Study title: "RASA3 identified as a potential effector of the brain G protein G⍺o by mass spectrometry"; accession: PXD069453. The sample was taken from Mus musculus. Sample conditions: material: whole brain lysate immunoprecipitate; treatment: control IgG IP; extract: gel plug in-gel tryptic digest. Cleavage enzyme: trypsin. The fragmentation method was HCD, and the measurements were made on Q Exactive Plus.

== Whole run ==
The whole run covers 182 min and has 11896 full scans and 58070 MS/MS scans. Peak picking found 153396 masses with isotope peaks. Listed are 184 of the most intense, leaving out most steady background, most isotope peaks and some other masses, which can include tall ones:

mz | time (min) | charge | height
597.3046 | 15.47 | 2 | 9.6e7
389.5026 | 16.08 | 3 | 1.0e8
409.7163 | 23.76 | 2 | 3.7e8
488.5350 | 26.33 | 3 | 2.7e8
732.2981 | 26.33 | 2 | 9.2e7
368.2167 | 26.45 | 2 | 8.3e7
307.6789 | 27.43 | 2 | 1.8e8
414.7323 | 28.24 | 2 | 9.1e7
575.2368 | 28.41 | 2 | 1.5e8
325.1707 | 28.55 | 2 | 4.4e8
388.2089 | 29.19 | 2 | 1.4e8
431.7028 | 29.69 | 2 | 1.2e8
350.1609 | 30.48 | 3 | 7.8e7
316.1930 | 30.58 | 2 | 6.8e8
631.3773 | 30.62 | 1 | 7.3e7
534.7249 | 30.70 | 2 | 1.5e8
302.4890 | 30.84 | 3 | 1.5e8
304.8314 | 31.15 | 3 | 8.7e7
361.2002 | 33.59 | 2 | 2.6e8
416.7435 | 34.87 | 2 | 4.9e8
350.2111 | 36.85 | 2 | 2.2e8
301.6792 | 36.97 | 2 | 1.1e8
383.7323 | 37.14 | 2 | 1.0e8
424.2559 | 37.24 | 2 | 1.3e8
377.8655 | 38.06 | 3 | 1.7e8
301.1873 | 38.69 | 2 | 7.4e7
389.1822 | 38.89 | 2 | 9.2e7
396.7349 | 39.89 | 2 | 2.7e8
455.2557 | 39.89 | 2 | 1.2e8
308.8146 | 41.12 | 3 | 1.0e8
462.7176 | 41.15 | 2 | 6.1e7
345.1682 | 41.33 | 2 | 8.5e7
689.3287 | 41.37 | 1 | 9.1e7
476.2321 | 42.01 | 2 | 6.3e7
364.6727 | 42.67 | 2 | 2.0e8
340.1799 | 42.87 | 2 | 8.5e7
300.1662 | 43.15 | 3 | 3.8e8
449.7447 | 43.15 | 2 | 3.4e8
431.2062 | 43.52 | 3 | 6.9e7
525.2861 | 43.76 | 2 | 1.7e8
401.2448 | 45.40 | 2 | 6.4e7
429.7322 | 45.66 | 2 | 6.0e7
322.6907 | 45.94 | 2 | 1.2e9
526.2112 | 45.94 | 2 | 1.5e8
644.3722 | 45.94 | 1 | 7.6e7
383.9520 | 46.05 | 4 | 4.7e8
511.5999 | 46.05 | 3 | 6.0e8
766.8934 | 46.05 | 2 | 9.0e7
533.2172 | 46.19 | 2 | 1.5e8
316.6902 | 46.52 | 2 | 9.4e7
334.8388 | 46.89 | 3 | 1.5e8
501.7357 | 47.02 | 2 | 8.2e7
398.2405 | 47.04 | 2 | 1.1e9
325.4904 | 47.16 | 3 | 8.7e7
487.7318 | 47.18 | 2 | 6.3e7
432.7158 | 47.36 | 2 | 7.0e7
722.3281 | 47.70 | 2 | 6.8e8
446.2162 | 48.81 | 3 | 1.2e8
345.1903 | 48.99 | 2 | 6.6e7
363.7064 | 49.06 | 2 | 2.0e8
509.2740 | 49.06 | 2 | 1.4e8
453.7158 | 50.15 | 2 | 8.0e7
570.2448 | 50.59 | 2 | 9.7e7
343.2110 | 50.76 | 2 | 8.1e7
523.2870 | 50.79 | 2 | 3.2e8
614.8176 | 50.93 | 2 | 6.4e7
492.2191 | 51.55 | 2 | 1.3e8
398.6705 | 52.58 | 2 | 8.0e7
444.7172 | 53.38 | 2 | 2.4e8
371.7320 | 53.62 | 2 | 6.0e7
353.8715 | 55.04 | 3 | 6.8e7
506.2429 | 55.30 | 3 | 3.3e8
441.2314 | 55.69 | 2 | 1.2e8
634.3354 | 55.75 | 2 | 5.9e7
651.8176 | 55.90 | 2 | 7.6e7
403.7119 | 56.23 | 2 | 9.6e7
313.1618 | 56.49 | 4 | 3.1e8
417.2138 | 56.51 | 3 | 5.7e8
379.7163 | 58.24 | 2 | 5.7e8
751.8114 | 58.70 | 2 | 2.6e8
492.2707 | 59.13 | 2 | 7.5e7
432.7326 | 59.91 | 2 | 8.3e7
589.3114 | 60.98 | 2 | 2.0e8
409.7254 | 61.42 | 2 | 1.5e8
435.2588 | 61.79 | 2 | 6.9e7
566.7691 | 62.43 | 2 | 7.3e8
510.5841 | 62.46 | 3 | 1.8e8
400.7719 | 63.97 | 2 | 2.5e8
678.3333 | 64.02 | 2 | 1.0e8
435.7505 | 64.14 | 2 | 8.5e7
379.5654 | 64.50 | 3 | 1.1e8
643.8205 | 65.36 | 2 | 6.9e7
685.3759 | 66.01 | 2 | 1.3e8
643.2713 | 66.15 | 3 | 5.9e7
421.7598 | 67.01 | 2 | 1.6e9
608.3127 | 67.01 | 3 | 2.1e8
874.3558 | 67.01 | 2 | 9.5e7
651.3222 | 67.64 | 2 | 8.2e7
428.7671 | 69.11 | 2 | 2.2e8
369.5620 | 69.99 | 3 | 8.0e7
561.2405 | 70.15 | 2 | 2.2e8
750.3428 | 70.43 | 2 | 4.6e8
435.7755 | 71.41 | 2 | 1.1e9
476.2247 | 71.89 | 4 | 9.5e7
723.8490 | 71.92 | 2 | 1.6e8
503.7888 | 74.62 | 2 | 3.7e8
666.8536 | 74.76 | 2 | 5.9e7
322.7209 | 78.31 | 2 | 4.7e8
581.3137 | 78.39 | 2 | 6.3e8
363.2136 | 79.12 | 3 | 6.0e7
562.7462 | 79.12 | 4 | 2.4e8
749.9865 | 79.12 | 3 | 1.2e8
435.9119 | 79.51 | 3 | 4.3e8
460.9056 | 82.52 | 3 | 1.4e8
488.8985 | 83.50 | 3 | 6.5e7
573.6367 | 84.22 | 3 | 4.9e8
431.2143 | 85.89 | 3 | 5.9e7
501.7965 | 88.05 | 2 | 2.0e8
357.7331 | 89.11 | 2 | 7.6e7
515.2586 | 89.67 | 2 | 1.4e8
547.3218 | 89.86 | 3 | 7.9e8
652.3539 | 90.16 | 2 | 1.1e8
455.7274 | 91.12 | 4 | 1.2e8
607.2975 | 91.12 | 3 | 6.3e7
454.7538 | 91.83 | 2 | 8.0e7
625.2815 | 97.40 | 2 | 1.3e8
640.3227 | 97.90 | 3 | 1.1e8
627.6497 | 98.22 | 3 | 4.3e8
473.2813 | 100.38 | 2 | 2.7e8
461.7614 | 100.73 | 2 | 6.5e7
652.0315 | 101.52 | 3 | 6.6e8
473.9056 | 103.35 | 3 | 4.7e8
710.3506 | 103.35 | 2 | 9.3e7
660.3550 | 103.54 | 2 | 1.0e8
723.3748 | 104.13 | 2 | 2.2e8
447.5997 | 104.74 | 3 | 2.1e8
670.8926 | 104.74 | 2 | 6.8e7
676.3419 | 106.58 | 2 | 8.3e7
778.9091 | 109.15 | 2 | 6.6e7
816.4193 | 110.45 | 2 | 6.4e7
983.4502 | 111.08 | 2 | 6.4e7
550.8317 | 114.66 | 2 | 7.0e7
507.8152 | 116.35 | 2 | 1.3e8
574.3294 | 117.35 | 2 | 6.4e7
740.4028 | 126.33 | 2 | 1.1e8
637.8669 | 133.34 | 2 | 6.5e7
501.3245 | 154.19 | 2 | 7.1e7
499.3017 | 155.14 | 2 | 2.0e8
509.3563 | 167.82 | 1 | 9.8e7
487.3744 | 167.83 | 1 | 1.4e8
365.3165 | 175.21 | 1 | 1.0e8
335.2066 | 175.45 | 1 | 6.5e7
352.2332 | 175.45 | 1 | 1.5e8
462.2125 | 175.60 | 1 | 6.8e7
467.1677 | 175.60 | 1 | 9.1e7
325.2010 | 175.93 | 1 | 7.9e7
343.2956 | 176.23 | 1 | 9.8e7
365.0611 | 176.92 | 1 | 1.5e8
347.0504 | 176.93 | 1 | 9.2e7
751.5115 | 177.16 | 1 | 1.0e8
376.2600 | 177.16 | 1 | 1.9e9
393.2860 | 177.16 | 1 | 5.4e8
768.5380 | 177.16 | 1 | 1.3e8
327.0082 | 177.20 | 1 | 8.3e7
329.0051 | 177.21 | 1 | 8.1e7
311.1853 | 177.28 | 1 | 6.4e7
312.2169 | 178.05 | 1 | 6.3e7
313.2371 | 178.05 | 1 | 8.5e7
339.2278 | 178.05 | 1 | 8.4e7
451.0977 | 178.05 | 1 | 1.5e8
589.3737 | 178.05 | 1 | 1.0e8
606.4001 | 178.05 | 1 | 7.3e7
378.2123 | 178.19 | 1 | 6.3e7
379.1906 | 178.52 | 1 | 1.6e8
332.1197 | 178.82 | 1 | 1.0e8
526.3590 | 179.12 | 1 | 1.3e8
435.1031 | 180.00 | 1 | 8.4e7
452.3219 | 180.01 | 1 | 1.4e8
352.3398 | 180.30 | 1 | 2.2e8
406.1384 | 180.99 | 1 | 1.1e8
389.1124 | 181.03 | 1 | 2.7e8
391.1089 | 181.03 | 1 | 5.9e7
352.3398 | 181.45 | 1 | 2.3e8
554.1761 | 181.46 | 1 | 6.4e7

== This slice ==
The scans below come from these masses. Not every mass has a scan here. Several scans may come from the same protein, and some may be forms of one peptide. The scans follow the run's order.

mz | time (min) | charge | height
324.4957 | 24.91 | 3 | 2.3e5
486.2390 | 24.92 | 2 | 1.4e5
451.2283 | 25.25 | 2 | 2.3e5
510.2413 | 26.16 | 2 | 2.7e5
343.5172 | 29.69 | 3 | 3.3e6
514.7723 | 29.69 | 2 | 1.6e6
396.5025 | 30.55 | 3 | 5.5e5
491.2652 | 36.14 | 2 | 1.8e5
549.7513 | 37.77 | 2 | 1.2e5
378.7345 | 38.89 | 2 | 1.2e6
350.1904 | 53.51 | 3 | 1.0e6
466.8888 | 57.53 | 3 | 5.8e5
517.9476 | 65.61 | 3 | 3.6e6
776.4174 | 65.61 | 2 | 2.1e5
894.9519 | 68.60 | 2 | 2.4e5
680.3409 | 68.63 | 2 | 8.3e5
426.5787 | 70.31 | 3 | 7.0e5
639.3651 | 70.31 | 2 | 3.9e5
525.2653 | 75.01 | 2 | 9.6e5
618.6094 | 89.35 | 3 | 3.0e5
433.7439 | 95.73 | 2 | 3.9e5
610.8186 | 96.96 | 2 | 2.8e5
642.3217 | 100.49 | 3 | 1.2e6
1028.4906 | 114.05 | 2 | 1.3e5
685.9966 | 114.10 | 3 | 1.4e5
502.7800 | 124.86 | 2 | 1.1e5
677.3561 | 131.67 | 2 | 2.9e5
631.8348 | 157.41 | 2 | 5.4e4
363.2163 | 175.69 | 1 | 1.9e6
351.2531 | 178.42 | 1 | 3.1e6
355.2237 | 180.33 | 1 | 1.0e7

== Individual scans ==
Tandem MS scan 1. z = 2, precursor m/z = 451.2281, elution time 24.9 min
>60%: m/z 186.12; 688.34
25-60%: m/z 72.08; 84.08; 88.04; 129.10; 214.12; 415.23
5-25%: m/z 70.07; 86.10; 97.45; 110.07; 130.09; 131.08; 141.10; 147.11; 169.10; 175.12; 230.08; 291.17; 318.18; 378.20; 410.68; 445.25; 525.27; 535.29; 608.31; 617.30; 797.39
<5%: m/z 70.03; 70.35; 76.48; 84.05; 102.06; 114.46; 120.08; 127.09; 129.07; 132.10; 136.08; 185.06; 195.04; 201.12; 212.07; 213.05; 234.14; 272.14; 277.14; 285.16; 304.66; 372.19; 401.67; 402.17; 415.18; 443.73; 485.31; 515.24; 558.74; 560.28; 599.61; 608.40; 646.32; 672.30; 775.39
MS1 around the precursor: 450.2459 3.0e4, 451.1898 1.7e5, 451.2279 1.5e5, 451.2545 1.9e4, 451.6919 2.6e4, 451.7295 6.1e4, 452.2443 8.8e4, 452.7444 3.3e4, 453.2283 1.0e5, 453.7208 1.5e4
Assignments: 186.12 is a2; 688.34 is y7; 88.04 is immonium D; 214.12 is b2; 72.08 is immonium V; 617.30 is y6; 445.25 is y4; 175.12 is y1; 230.08 is int GDG; 285.16 is b3; 272.14 is y2-NH3; 560.28 is y5
Possible identities:
- NVAGDGVNR (confident)
Source protein: Rabphilin-3A (Rph3a, P47708)

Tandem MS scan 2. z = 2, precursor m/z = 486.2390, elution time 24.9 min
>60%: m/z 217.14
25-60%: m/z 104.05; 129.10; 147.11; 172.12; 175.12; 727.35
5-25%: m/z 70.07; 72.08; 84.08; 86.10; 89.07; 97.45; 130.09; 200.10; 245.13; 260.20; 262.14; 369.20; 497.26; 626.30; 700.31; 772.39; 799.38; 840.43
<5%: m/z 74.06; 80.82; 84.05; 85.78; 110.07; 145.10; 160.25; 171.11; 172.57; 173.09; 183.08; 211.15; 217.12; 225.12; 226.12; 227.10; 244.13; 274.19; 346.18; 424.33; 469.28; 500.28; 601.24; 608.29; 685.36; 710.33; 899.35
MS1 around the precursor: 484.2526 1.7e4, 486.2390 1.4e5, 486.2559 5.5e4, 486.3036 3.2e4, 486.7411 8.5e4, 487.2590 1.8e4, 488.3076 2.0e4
Assignments: 217.14 is a2; 727.35 is y6; 104.05 is immonium M; 175.12 is y1; 86.10 is immonium L/I; 497.26 is y4; 245.13 is b2; 626.30 is y5; 369.20 is y3; 110.07 is immonium H; 84.05 is immonium E-H2O; 74.06 is immonium T; 608.29 is y5-H2O; 346.18 is b3
Possible identities:
- MLTEQGHR (confident)
Source protein: Methylmalonic aciduria type A homolog, mitochondrial (Mmaa, Q8C7H1)

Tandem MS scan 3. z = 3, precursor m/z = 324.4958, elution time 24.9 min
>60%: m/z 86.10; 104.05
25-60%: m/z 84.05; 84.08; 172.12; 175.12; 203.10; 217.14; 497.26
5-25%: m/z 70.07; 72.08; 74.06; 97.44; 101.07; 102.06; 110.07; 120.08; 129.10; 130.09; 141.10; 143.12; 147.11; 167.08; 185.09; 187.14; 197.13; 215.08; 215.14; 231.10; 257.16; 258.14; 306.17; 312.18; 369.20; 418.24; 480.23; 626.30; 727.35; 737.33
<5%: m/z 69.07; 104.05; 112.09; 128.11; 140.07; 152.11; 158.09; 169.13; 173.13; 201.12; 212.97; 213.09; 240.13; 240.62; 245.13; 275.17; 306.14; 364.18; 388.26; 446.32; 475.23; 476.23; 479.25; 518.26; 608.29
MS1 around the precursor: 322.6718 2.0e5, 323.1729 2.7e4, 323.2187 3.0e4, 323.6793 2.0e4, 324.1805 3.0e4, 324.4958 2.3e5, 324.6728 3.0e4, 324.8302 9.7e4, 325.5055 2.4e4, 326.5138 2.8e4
Same neutral mass as scan 2, in a different charge state and at about the same time. Shared peaks include that scan's b2, y1, y3, y4, y5 and y6.
Assignments: 86.10 is immonium L/I; 104.05 is immonium M; 217.14 is a2; 497.26 is y4; 175.12 is y1; 84.05 is immonium E-H2O; 203.10 is int TE-CO; 74.06 is immonium T; 369.20 is y3; 626.30 is y5; 187.14 is int LT-CO; 727.35 is y6; 102.06 is immonium E; 101.07 is immonium Q; 110.07 is immonium H; 480.23 is y4-NH3; 231.10 is int TE; 197.13 is int LT-H2O; 215.14 is int LT; 312.18 is y2; 112.09 is immonium R-NH3; 245.13 is b2; 240.62 is y4-NH3²⁺; 608.29 is y5-H2O; 158.09 is y1-NH3; 213.09 is int TE-H2O; 479.25 is y4-H2O; 364.18 is y6²⁺
Possible identities:
- MLTEQGHR (confident)
Source protein: Methylmalonic aciduria type A homolog, mitochondrial (Mmaa, Q8C7H1)

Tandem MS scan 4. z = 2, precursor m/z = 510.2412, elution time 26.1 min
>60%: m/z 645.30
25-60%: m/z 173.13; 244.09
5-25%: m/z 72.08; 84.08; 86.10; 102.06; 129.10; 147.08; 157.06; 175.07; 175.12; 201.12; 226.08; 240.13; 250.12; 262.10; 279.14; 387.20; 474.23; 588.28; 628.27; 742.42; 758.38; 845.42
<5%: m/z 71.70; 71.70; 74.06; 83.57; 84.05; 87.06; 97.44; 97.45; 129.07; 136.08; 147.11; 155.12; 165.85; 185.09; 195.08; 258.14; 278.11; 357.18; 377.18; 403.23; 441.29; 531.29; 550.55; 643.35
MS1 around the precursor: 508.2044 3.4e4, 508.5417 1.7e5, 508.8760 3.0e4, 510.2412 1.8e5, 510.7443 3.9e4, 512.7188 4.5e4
Assignments: 645.30 is y6; 244.09 is b3-H2O; 173.13 is int SL-CO; 86.10 is immonium L/I; 588.28 is y5; 845.42 is y8; 175.12 is y1; 758.38 is y7; 147.08 is a2; 474.23 is y4; 387.20 is y3; 175.07 is b2; 262.10 is b3; 628.27 is y6-NH3; 240.13 is int SLG-H2O; 201.12 is int SL; 157.06 is b2-H2O; 185.09 is int SP; 357.18 is b4-H2O; 258.14 is int SLG; 87.06 is immonium N
Possible identities:
- SSSLGNSPDR (confident)
Source protein: Alpha-tubulin N-acetyltransferase 1 (Atat1, Q8K341)

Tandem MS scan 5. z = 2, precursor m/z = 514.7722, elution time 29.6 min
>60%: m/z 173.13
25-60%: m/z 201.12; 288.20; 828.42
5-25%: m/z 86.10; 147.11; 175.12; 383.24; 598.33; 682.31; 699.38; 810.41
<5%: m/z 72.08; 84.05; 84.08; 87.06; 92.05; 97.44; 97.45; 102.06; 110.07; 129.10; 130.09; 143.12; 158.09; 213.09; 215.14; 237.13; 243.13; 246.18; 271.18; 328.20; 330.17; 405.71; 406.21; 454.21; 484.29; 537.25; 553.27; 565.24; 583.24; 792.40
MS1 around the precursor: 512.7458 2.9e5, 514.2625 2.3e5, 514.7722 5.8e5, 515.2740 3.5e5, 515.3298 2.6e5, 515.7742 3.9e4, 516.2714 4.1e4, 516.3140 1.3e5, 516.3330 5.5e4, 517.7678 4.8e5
Assignments: 173.13 is a2; 828.42 is y7; 201.12 is b2; 699.38 is y6; 86.10 is immonium L/I; 810.41 is y7-H2O; 147.11 is y1; 598.33 is y5; 383.24 is y3; 110.07 is immonium H; 84.08 is immonium K-NH3; 129.10 is y1-H2O; 484.29 is y4; 246.18 is y2; 87.06 is immonium N; 454.21 is int TNTH; 102.06 is immonium E; 237.13 is int HV; 130.09 is y1-NH3; 243.13 is int LE; 215.14 is int LE-CO; 72.08 is immonium V; 84.05 is immonium E-H2O; 330.17 is b3; 405.71 is y7-H2O²⁺
Possible identities:
- SLETNTHVK (confident)
Source protein: Tropomodulin-2 (Tmod2, Q9JKK7)

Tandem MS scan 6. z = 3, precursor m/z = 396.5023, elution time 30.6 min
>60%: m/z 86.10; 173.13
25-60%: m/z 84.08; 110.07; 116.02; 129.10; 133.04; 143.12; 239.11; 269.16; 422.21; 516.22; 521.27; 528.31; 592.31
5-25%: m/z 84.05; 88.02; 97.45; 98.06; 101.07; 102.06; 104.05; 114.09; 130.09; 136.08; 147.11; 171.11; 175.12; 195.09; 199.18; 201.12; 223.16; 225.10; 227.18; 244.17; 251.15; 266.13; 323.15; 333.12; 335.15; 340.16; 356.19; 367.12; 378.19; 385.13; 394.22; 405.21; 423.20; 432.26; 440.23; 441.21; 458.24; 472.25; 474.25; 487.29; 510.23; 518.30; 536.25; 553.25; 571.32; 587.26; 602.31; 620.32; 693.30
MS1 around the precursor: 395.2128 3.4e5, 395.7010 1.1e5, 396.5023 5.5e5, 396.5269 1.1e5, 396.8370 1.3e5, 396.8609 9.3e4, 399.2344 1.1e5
Assignments: 86.10 is immonium L/I; 110.07 is immonium H; 133.04 is immonium C(cam); 239.11 is b2; 269.16 is y2; 516.22 is y4; 587.26 is y5; 356.19 is y3; 340.16 is b3; 423.20 is b4-H2O; 251.15 is y2-H2O; 114.09 is y1-H2O; 441.21 is b4; 385.13 is int C[+57.0215]SH; 367.12 is int C[+57.0215]SH-H2O; 333.12 is int TC[+57.0215]A
Possible identities:
- THTTC[+57.0215]AC[+57.0215]SHL (confident)
Source protein: Adhesion G protein-coupled receptor L1 (Adgrl1, Q80TR1)

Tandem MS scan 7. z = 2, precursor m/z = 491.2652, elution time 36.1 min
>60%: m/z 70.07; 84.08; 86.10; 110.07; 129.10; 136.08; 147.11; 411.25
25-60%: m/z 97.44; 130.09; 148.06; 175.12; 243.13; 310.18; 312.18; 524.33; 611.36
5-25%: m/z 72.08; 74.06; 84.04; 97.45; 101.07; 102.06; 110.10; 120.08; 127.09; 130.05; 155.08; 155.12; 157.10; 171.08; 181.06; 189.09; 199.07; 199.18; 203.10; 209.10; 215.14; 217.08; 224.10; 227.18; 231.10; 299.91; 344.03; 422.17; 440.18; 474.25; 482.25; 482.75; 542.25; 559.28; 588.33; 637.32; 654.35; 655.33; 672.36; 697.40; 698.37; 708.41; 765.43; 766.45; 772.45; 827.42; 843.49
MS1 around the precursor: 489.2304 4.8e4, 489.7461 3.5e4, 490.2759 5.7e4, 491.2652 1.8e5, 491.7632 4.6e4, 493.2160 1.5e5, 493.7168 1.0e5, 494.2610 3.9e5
Assignments: 84.08 is immonium K-NH3; 136.08 is immonium Y; 86.10 is immonium L/I; 129.10 is y1-H2O; 147.11 is y1; 130.09 is y1-NH3; 310.18 is y2; 102.06 is immonium E; 84.04 is immonium E-H2O; 655.33 is b6-NH3; 155.12 is b1; 482.75 is precursor-NH3²⁺; 672.36 is b6; 542.25 is b5-NH3; 74.06 is immonium T; 698.37 is y6; 654.35 is b6-H2O; 559.28 is b5
Possible identities:
- [+26.0157]-KETSSLYK (probable)
Source protein: Protein NipSnap homolog 2 (Nipsnap2, O55126)

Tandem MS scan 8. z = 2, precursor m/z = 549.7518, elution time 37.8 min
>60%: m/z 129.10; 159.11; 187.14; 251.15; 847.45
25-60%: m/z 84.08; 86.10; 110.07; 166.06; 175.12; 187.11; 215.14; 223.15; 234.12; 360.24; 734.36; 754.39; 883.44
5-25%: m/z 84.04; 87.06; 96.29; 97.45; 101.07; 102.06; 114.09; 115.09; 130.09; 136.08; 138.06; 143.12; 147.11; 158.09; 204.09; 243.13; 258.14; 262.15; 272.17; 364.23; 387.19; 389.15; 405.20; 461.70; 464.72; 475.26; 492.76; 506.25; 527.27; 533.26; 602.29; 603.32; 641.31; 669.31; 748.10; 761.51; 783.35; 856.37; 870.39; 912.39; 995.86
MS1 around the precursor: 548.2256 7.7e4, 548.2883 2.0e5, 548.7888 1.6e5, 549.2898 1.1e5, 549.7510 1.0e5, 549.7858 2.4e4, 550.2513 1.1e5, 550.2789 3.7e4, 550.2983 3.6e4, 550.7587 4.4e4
Assignments: 159.11 is a2; 129.10 is y1-H2O; 84.08 is immonium K-NH3; 187.11 is b2; 912.39 is y7; 136.08 is immonium Y; 102.06 is immonium E; 783.35 is y6; 147.11 is y1; 87.06 is immonium N; 387.19 is y3-H2O; 258.14 is y2-H2O; 130.09 is y1-NH3; 669.31 is y5; 84.04 is immonium E-H2O; 506.25 is y4; 405.20 is y3
Possible identities:
- SVENYTEEK (confident)
Source protein: Protein bicaudal D homolog 1 (Bicd1, Q8BR07)

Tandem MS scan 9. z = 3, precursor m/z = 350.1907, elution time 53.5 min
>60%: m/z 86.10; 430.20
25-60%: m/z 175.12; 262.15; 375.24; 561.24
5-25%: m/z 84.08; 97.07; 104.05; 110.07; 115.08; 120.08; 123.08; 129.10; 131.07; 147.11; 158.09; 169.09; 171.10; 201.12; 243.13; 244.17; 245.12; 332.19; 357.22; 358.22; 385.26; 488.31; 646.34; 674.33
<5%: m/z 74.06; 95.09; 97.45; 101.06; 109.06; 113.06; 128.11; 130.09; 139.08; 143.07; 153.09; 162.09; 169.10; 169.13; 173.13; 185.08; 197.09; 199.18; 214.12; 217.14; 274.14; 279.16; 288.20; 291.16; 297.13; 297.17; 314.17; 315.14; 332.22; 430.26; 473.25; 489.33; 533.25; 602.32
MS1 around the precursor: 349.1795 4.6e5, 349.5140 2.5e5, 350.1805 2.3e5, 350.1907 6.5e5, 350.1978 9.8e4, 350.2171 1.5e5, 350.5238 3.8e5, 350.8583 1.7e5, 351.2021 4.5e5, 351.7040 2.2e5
Assignments: 86.10 is immonium L/I; 430.20 is b4; 375.24 is y3; 561.24 is b5; 175.12 is y1; 262.15 is y2; 104.05 is immonium M; 488.31 is y4; 674.33 is b6; 245.12 is y2-NH3; 201.12 is int LS; 158.09 is b3²⁺; 357.22 is y3-H2O; 646.34 is a6; 358.22 is int MLL; 297.17 is b3-H2O; 533.25 is a5; 173.13 is int LS-CO
Possible identities:
- ARSDMLLSR (confident)
Source protein: Protein NipSnap homolog 2 (Nipsnap2, O55126)

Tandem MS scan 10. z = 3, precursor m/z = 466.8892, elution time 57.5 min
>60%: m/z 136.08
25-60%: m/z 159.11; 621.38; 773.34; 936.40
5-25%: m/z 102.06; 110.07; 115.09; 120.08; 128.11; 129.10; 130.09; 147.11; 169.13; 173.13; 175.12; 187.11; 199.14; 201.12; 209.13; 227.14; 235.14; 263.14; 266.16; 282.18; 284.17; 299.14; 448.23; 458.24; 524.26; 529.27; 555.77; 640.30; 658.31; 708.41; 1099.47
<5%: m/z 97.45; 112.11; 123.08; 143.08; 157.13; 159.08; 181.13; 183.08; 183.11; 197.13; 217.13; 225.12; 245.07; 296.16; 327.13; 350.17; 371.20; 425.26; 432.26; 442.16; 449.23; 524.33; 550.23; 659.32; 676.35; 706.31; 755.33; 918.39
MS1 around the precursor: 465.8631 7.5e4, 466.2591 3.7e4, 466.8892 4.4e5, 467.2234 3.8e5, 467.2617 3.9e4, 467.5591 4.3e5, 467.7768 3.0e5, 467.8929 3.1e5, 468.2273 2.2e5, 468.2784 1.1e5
Assignments: 136.08 is immonium Y; 773.34 is y7; 159.11 is int SV-CO; 936.40 is y8; 263.14 is int VY; 299.14 is int YY-CO; 1099.47 is y9; 129.10 is y1-H2O; 110.07 is immonium H; 201.12 is b2; 173.13 is a2; 235.14 is int VY-CO; 658.31 is y6; 187.11 is int SV; 147.11 is y1; 102.06 is immonium E; 529.27 is y5; 284.17 is y2; 458.24 is y4; 130.09 is y1-NH3; 282.18 is b3-H2O; 640.30 is y6-H2O; 266.16 is y2-H2O; 350.17 is int SVY; 755.33 is y7-H2O; 442.16 is int YYN[+0.9840]; 918.39 is y8-H2O; 327.13 is int YY; 371.20 is y3; 159.08 is int AS; 550.23 is y9²⁺; 183.11 is b2-H2O; 245.07 is int N[+0.9840]E
Possible identities:
- ISVYYN[+0.9840]EASSHK (confident)
Source protein: Tubulin beta-3 chain (Tubb3, Q9ERD7)

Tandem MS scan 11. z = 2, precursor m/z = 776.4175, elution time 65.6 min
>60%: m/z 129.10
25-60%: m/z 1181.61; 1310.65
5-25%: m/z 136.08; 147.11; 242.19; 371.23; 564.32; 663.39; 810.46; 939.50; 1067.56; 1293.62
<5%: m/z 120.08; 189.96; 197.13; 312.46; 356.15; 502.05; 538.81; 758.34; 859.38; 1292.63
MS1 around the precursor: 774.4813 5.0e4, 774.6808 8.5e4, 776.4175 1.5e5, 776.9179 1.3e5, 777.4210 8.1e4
Assignments: 129.10 is y1-H2O; 1310.65 is y10; 1181.61 is y9; 939.50 is y7; 242.19 is b2; 1067.56 is y8; 810.46 is y6; 371.23 is b3; 564.32 is y4; 1293.62 is y10-NH3; 663.39 is y5; 147.11 is y1; 1292.63 is y10-H2O; 120.08 is immonium F
Possible identities:
- LKENQEFVNFRK (confident)
Source protein: Protein NipSnap homolog 2 (Nipsnap2, O55126)

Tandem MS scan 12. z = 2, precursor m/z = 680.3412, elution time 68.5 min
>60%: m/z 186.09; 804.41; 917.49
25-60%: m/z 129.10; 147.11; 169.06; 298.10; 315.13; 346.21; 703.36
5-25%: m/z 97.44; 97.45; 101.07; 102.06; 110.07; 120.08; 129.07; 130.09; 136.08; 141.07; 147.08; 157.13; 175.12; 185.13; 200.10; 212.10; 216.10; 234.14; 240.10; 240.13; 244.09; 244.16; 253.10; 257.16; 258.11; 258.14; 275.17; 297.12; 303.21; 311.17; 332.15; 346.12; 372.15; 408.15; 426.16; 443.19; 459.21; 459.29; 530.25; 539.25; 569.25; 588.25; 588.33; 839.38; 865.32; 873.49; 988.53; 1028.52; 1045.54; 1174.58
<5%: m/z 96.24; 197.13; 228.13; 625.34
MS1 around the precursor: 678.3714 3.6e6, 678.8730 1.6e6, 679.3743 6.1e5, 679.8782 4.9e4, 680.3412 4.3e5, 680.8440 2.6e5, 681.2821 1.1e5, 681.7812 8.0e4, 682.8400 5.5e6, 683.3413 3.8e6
Assignments: 186.09 is b2; 804.41 is y7; 917.49 is y8; 346.21 is y3; 703.36 is y6; 129.10 is y1-H2O; 315.13 is b3; 147.11 is y1; 169.06 is b2-NH3; 298.10 is b3-NH3; 240.10 is int EQ-H2O; 130.09 is y1-NH3; 1028.52 is y9-NH3; 258.14 is y2-NH3; 588.33 is y5; 275.17 is y2; 102.06 is immonium E; 1045.54 is y9; 459.29 is y4; 244.09 is int NE; 1174.58 is y10; 101.07 is immonium Q; 297.12 is b3-H2O; 346.12 is int TDE; 185.13 is int LA; 459.21 is int LTDE; 157.13 is int LA-CO; 443.19 is b4; 258.11 is int EQ; 200.10 is int AQ; 426.16 is b4-NH3; 372.15 is int NEQ; 216.10 is int NE-CO; 539.25 is b5-NH3; 257.16 is y2-H2O
Possible identities:
- ANEQLTDELAQK (confident)
Source protein: Kinesin heavy chain isoform 5C (Kif5c, P28738)

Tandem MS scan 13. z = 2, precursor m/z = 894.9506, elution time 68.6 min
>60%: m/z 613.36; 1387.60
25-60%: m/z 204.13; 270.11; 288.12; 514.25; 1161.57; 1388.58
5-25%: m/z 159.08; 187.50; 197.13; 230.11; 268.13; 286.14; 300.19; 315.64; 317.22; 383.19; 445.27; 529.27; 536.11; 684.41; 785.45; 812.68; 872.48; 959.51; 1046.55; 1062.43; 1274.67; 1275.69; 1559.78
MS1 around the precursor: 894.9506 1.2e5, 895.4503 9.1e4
Assignments: 613.36 is y6; 1161.57 is y12; 514.25 is int PSTLD; 204.13 is y2; 1046.55 is y11; 268.13 is int PST-H2O; 872.48 is y9; 159.08 is b2; 1274.67 is y13; 959.51 is y10; 286.14 is int PST; 785.45 is y8; 684.41 is y7; 1559.78 is y16; 230.11 is b3; 317.22 is y3; 445.27 is y4; 300.19 is y3-NH3
Possible identities:
- SAAPSTLDSSSTAPAQLGK (confident)
Source protein: Signal recognition particle receptor subunit beta (Srprb, P47758)

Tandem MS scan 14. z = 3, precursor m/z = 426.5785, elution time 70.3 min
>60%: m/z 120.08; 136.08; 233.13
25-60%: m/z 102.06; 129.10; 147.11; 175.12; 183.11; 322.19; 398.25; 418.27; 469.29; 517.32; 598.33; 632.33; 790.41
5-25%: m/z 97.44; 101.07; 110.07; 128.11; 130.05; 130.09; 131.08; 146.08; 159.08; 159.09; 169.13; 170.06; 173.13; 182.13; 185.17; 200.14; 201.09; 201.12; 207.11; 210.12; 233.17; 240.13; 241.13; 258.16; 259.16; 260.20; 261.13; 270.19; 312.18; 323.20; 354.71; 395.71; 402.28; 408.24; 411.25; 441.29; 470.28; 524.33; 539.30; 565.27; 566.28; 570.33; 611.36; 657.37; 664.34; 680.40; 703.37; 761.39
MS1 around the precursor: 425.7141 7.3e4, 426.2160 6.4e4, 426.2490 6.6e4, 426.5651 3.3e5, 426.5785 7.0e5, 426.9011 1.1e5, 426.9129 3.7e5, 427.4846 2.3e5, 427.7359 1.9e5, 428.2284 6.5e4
Assignments: 136.08 is immonium Y; 418.27 is y4; 598.33 is b5; 102.06 is immonium E; 469.29 is b4; 147.11 is y1; 398.25 is b3; 129.10 is y1-H2O; 680.40 is y6; 130.09 is y1-NH3; 101.07 is immonium Q; 441.29 is a4; 761.39 is b6; 260.20 is y2; 270.19 is b2; 570.33 is a5; 201.12 is y4-NH3²⁺
Possible identities:
- RIQAEYVSALK (confident)
Source protein: Methylmalonic aciduria type A homolog, mitochondrial (Mmaa, Q8C7H1)

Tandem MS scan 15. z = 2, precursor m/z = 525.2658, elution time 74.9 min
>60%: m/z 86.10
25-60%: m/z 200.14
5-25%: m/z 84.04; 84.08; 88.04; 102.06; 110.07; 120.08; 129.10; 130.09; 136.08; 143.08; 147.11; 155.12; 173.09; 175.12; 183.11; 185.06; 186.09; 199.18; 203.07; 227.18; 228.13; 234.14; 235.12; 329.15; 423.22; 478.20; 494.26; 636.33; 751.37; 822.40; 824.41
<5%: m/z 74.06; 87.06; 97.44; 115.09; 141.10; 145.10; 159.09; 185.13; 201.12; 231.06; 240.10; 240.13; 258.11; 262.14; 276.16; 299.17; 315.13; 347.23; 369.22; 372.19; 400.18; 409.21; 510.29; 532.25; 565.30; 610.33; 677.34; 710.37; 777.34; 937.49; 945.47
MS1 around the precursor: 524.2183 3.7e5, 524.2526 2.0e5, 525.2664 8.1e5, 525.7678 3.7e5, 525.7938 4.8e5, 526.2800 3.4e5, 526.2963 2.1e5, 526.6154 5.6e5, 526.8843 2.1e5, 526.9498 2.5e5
Assignments: 86.10 is immonium L/I; 200.14 is a2; 822.40 is y8; 228.13 is b2; 120.08 is immonium F; 129.10 is y1-H2O; 88.04 is immonium D; 147.11 is y1; 84.08 is immonium K-NH3; 751.37 is y7; 423.22 is y3; 636.33 is y6; 130.09 is y1-NH3; 84.04 is immonium E-H2O; 143.08 is int AA; 102.06 is immonium E; 329.15 is int ADAA; 494.26 is y4; 299.17 is b3; 258.11 is int ADA; 115.09 is int AA-CO; 276.16 is y2; 87.06 is a1; 565.30 is y5; 185.13 is int LA
Possible identities:
- NLADAAAFEK (confident)
Source protein: Adhesion G protein-coupled receptor L1 (Adgrl1, Q80TR1)

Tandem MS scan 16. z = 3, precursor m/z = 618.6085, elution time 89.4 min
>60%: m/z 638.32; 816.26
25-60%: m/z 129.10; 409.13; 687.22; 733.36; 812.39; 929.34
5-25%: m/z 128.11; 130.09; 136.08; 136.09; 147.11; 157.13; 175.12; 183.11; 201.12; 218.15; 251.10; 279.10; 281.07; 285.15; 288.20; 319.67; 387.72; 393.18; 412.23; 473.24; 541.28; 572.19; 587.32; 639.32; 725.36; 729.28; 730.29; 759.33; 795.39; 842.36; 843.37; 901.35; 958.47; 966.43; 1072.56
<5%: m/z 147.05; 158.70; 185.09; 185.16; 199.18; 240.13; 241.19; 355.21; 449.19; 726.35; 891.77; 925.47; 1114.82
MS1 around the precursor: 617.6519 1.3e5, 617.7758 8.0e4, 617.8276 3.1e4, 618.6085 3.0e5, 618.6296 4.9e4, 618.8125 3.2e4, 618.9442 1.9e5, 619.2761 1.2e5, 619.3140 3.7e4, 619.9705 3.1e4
Assignments: 816.26 is b6; 638.32 is y6; 812.39 is y8; 929.34 is b7; 129.10 is y1-H2O; 687.22 is b5; 409.13 is b3; 725.36 is y7; 319.67 is y6²⁺; 251.10 is int YD-CO; 281.07 is b2; 136.08 is immonium Y; 412.23 is y4; 901.35 is a7; 572.19 is b4; 279.10 is int YD; 147.11 is y1; 130.09 is y1-NH3; 201.12 is y2-NH3; 541.28 is y5; 218.15 is y2; 925.47 is y9; 355.21 is y3; 185.09 is int SP
Possible identities:
- C[+39.9949]HQYDELLSSPEGHAK (likely)
Source protein: TBC domain-containing protein kinase-like protein (Tbck, Q8BM85), if the peptide is right

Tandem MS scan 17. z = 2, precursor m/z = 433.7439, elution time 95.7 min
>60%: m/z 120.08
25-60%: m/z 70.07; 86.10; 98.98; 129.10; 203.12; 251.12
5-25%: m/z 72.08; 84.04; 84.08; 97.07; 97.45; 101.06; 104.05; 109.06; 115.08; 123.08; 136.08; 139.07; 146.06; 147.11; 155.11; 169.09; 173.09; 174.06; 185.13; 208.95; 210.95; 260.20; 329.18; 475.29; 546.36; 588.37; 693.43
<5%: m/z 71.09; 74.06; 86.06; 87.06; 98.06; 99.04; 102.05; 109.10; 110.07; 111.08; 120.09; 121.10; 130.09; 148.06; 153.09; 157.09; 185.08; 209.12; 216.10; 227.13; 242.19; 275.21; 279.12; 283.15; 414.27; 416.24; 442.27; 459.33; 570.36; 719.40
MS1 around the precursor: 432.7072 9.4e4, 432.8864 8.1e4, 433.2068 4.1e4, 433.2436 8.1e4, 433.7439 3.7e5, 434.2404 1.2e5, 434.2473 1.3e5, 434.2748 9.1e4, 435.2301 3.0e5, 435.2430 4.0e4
Assignments: 120.08 is immonium F; 86.10 is immonium L/I; 129.10 is y1-H2O; 251.12 is a2; 588.37 is y5; 84.08 is immonium K-NH3; 147.11 is y1; 104.05 is immonium M; 475.29 is y4; 329.18 is int LTN; 260.20 is y2; 130.09 is y1-NH3; 442.27 is int LTNL; 87.06 is immonium N; 242.19 is y2-H2O; 74.06 is immonium T; 719.40 is y6; 570.36 is y5-H2O; 279.12 is b2
Possible identities:
- FMLTNLK (likely)
Source protein: Beclin-1 (Becn1, O88597), if the peptide is right

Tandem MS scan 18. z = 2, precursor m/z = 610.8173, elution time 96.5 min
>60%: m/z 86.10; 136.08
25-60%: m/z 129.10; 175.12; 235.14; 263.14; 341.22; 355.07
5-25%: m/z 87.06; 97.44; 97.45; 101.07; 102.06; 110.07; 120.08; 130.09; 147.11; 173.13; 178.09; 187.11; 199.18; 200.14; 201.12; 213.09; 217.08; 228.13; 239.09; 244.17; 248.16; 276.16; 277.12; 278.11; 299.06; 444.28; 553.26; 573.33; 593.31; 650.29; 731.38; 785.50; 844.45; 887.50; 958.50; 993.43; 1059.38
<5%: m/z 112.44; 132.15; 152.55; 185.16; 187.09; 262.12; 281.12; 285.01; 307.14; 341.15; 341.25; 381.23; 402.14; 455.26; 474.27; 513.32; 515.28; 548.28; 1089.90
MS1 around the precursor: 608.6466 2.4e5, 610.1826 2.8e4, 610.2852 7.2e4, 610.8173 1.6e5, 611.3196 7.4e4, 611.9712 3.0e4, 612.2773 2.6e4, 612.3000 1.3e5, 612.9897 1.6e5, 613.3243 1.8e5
Assignments: 86.10 is immonium L/I; 136.08 is immonium Y; 341.22 is y3; 235.14 is a2; 129.10 is y1-H2O; 263.14 is b2; 120.08 is immonium F; 731.38 is y6; 844.45 is y7; 244.17 is y2; 102.06 is immonium E; 130.09 is y1-NH3; 200.14 is int NI-CO; 958.50 is y8; 278.11 is int YN; 228.13 is int NI; 147.11 is y1; 87.06 is immonium N; 277.12 is int EF; 455.26 is y4; 262.12 is int FN
Possible identities:
- VYNIEFNPPK (confident)
Source protein: GTP:AMP phosphotransferase AK3, mitochondrial (Ak3, Q9WTP7)

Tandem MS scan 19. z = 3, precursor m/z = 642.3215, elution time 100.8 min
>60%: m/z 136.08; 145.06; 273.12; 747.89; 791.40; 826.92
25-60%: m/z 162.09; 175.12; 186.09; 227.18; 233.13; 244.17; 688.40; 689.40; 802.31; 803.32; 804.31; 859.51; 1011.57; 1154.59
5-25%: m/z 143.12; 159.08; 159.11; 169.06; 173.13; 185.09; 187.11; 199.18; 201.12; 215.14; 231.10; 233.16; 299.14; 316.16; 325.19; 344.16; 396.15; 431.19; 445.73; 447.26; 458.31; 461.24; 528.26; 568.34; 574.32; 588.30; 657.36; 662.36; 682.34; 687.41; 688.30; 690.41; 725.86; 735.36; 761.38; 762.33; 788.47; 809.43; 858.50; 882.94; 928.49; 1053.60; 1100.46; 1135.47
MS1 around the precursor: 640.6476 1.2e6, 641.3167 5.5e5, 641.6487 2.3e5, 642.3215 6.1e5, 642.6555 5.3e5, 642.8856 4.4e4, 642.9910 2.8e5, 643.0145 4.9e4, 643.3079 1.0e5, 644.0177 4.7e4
Assignments: 826.92 is y15²⁺; 791.40 is y14²⁺; 747.89 is y13²⁺; 145.06 is b2; 273.12 is b3; 1154.59 is y10; 588.30 is y5; 344.16 is b4; 928.49 is y8; 431.19 is b5; 316.16 is a4
Possible identities:
- SGQASPSRPESPRPPFDL (probable)
Source protein: Isoform 4 of Dynamin-1 (Dnm1, P39053-4) (or a close relative)

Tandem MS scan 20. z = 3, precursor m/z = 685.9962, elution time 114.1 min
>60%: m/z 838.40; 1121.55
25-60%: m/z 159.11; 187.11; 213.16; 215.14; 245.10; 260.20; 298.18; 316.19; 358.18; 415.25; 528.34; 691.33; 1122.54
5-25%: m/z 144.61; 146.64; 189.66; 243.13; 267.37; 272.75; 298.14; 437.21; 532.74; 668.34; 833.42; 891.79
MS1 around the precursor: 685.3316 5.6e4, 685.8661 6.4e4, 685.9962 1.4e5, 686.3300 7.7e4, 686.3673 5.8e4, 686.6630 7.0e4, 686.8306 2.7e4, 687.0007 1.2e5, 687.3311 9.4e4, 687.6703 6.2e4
Assignments: 1121.55 is y10; 838.40 is y7; 298.18 is b3-H2O; 159.11 is int SV-CO; 415.25 is b4; 691.33 is y6; 215.14 is int TI; 316.19 is b3; 187.11 is int SV; 213.16 is int IV; 528.34 is b5
Possible identities:
- TTIVIC[+57.0215]C[+57.0215]SPSVFNEAETK (probable)
Source protein: Kinesin heavy chain isoform 5C (Kif5c, P28738)

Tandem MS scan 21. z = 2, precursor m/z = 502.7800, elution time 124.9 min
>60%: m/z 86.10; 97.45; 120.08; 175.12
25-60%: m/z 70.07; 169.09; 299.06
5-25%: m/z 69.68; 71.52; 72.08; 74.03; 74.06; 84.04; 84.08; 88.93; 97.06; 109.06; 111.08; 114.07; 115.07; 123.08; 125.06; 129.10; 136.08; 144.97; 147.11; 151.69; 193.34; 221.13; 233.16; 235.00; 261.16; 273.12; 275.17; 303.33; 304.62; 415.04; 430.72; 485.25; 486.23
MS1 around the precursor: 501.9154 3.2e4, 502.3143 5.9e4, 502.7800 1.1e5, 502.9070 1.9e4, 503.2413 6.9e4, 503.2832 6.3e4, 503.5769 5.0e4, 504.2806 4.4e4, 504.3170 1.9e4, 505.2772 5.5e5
Assignments: none made
Possible identities: none found

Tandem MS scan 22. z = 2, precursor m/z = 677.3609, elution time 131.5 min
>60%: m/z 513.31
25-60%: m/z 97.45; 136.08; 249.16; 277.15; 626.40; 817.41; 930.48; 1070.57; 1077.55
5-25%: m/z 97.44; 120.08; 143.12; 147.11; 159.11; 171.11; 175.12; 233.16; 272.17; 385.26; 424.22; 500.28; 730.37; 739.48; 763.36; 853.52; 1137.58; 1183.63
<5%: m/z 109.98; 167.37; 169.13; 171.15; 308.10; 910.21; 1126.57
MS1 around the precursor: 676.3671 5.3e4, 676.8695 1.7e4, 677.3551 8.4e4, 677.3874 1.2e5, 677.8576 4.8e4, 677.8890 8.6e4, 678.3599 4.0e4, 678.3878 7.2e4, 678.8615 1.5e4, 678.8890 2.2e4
Assignments: 136.08 is immonium Y; 249.16 is a2; 1077.55 is y9; 277.15 is b2; 817.41 is y7; 930.48 is y8; 120.08 is immonium F; 175.12 is y1; 385.26 is y3; 500.28 is y4; 272.17 is y2; 730.37 is y6; 424.22 is b3
Possible identities:
- IYFLSTEDLPR (probable)
Source protein: A-type potassium channel modulatory protein DPP6 (Dpp6, Q9Z218)

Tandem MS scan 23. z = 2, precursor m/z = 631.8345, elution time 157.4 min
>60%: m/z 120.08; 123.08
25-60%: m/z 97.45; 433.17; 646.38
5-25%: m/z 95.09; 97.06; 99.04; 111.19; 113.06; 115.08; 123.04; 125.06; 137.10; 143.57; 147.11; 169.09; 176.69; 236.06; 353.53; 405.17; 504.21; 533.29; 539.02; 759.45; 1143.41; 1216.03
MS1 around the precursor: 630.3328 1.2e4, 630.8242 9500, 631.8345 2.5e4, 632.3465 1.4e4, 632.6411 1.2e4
Assignments: 646.38 is y5; 504.21 is b4; 533.29 is y4; 759.45 is y6; 147.11 is y1
Possible identities:
- M[+15.9949]DQLLLEKQ[+0.9840]K (possible)
Source protein: Golgb1 protein (Golgb1, B2RWW2), if the peptide is right

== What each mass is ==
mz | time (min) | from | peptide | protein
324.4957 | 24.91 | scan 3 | MLTEQGHR | Mmaa
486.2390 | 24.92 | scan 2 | MLTEQGHR | Mmaa
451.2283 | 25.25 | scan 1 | NVAGDGVNR | Rph3a
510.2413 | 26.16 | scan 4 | SSSLGNSPDR | Atat1
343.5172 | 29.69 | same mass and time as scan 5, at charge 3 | SLETNTHVK | Tmod2
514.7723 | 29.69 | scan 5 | SLETNTHVK | Tmod2
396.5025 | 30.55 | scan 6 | THTTC[+57.0215]AC[+57.0215]SHL | Adgrl1
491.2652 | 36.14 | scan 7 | [+26.0157]-KETSSLYK | Nipsnap2
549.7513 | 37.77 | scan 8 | SVENYTEEK | Bicd1
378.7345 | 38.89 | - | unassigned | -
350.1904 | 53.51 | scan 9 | ARSDMLLSR | Nipsnap2
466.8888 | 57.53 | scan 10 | ISVYYN[+0.9840]EASSHK | Tubb3
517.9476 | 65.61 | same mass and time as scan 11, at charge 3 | LKENQEFVNFRK | Nipsnap2
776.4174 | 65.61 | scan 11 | LKENQEFVNFRK | Nipsnap2
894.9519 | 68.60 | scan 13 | SAAPSTLDSSSTAPAQLGK | Srprb
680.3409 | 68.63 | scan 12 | ANEQLTDELAQK | Kif5c
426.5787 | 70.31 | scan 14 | RIQAEYVSALK | Mmaa
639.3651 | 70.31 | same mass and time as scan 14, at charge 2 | RIQAEYVSALK | Mmaa
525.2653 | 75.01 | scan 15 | NLADAAAFEK | Adgrl1
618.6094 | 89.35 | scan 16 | C[+39.9949]HQYDELLSSPEGHAK (uncertain) | Tbck, if the peptide is right
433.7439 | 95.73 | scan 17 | FMLTNLK (uncertain) | Becn1, if the peptide is right
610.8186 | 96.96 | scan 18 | VYNIEFNPPK | Ak3
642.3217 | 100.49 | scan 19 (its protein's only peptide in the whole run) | SGQASPSRPESPRPPFDL | Dnm1 (or a close relative) (rests on one peptide)
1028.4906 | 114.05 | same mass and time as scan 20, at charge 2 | TTIVIC[+57.0215]C[+57.0215]SPSVFNEAETK | Kif5c
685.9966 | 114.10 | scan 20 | TTIVIC[+57.0215]C[+57.0215]SPSVFNEAETK | Kif5c
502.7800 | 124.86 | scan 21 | unassigned | -
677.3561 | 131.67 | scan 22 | IYFLSTEDLPR | Dpp6
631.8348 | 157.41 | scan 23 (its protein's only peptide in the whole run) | M[+15.9949]DQLLLEKQ[+0.9840]K (uncertain) | Golgb1, if the peptide is right (rests on one peptide)
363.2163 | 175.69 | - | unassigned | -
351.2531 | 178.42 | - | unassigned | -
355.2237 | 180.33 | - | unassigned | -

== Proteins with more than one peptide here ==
- Scans 2, 3 and 14: 2 peptides of Methylmalonic aciduria type A homolog, mitochondrial (Mmaa, Q8C7H1). These scans cover residues 163-170 and 298-308 of its 415 residues.
- Scans 6 and 15: 2 peptides of Adhesion G protein-coupled receptor L1 (Adgrl1, Q80TR1). These scans cover residues 823-832 and 1267-1276 of its 1466 residues.
- Scans 7, 9 and 11: 3 peptides of Protein NipSnap homolog 2 (Nipsnap2, O55126). These scans cover residues 63-70 and 139-159 of its 281 residues.
- Scans 12 and 20: 2 peptides of Kinesin heavy chain isoform 5C (Kif5c, P28738). These scans cover residues 298-315 and 510-521 of its 956 residues.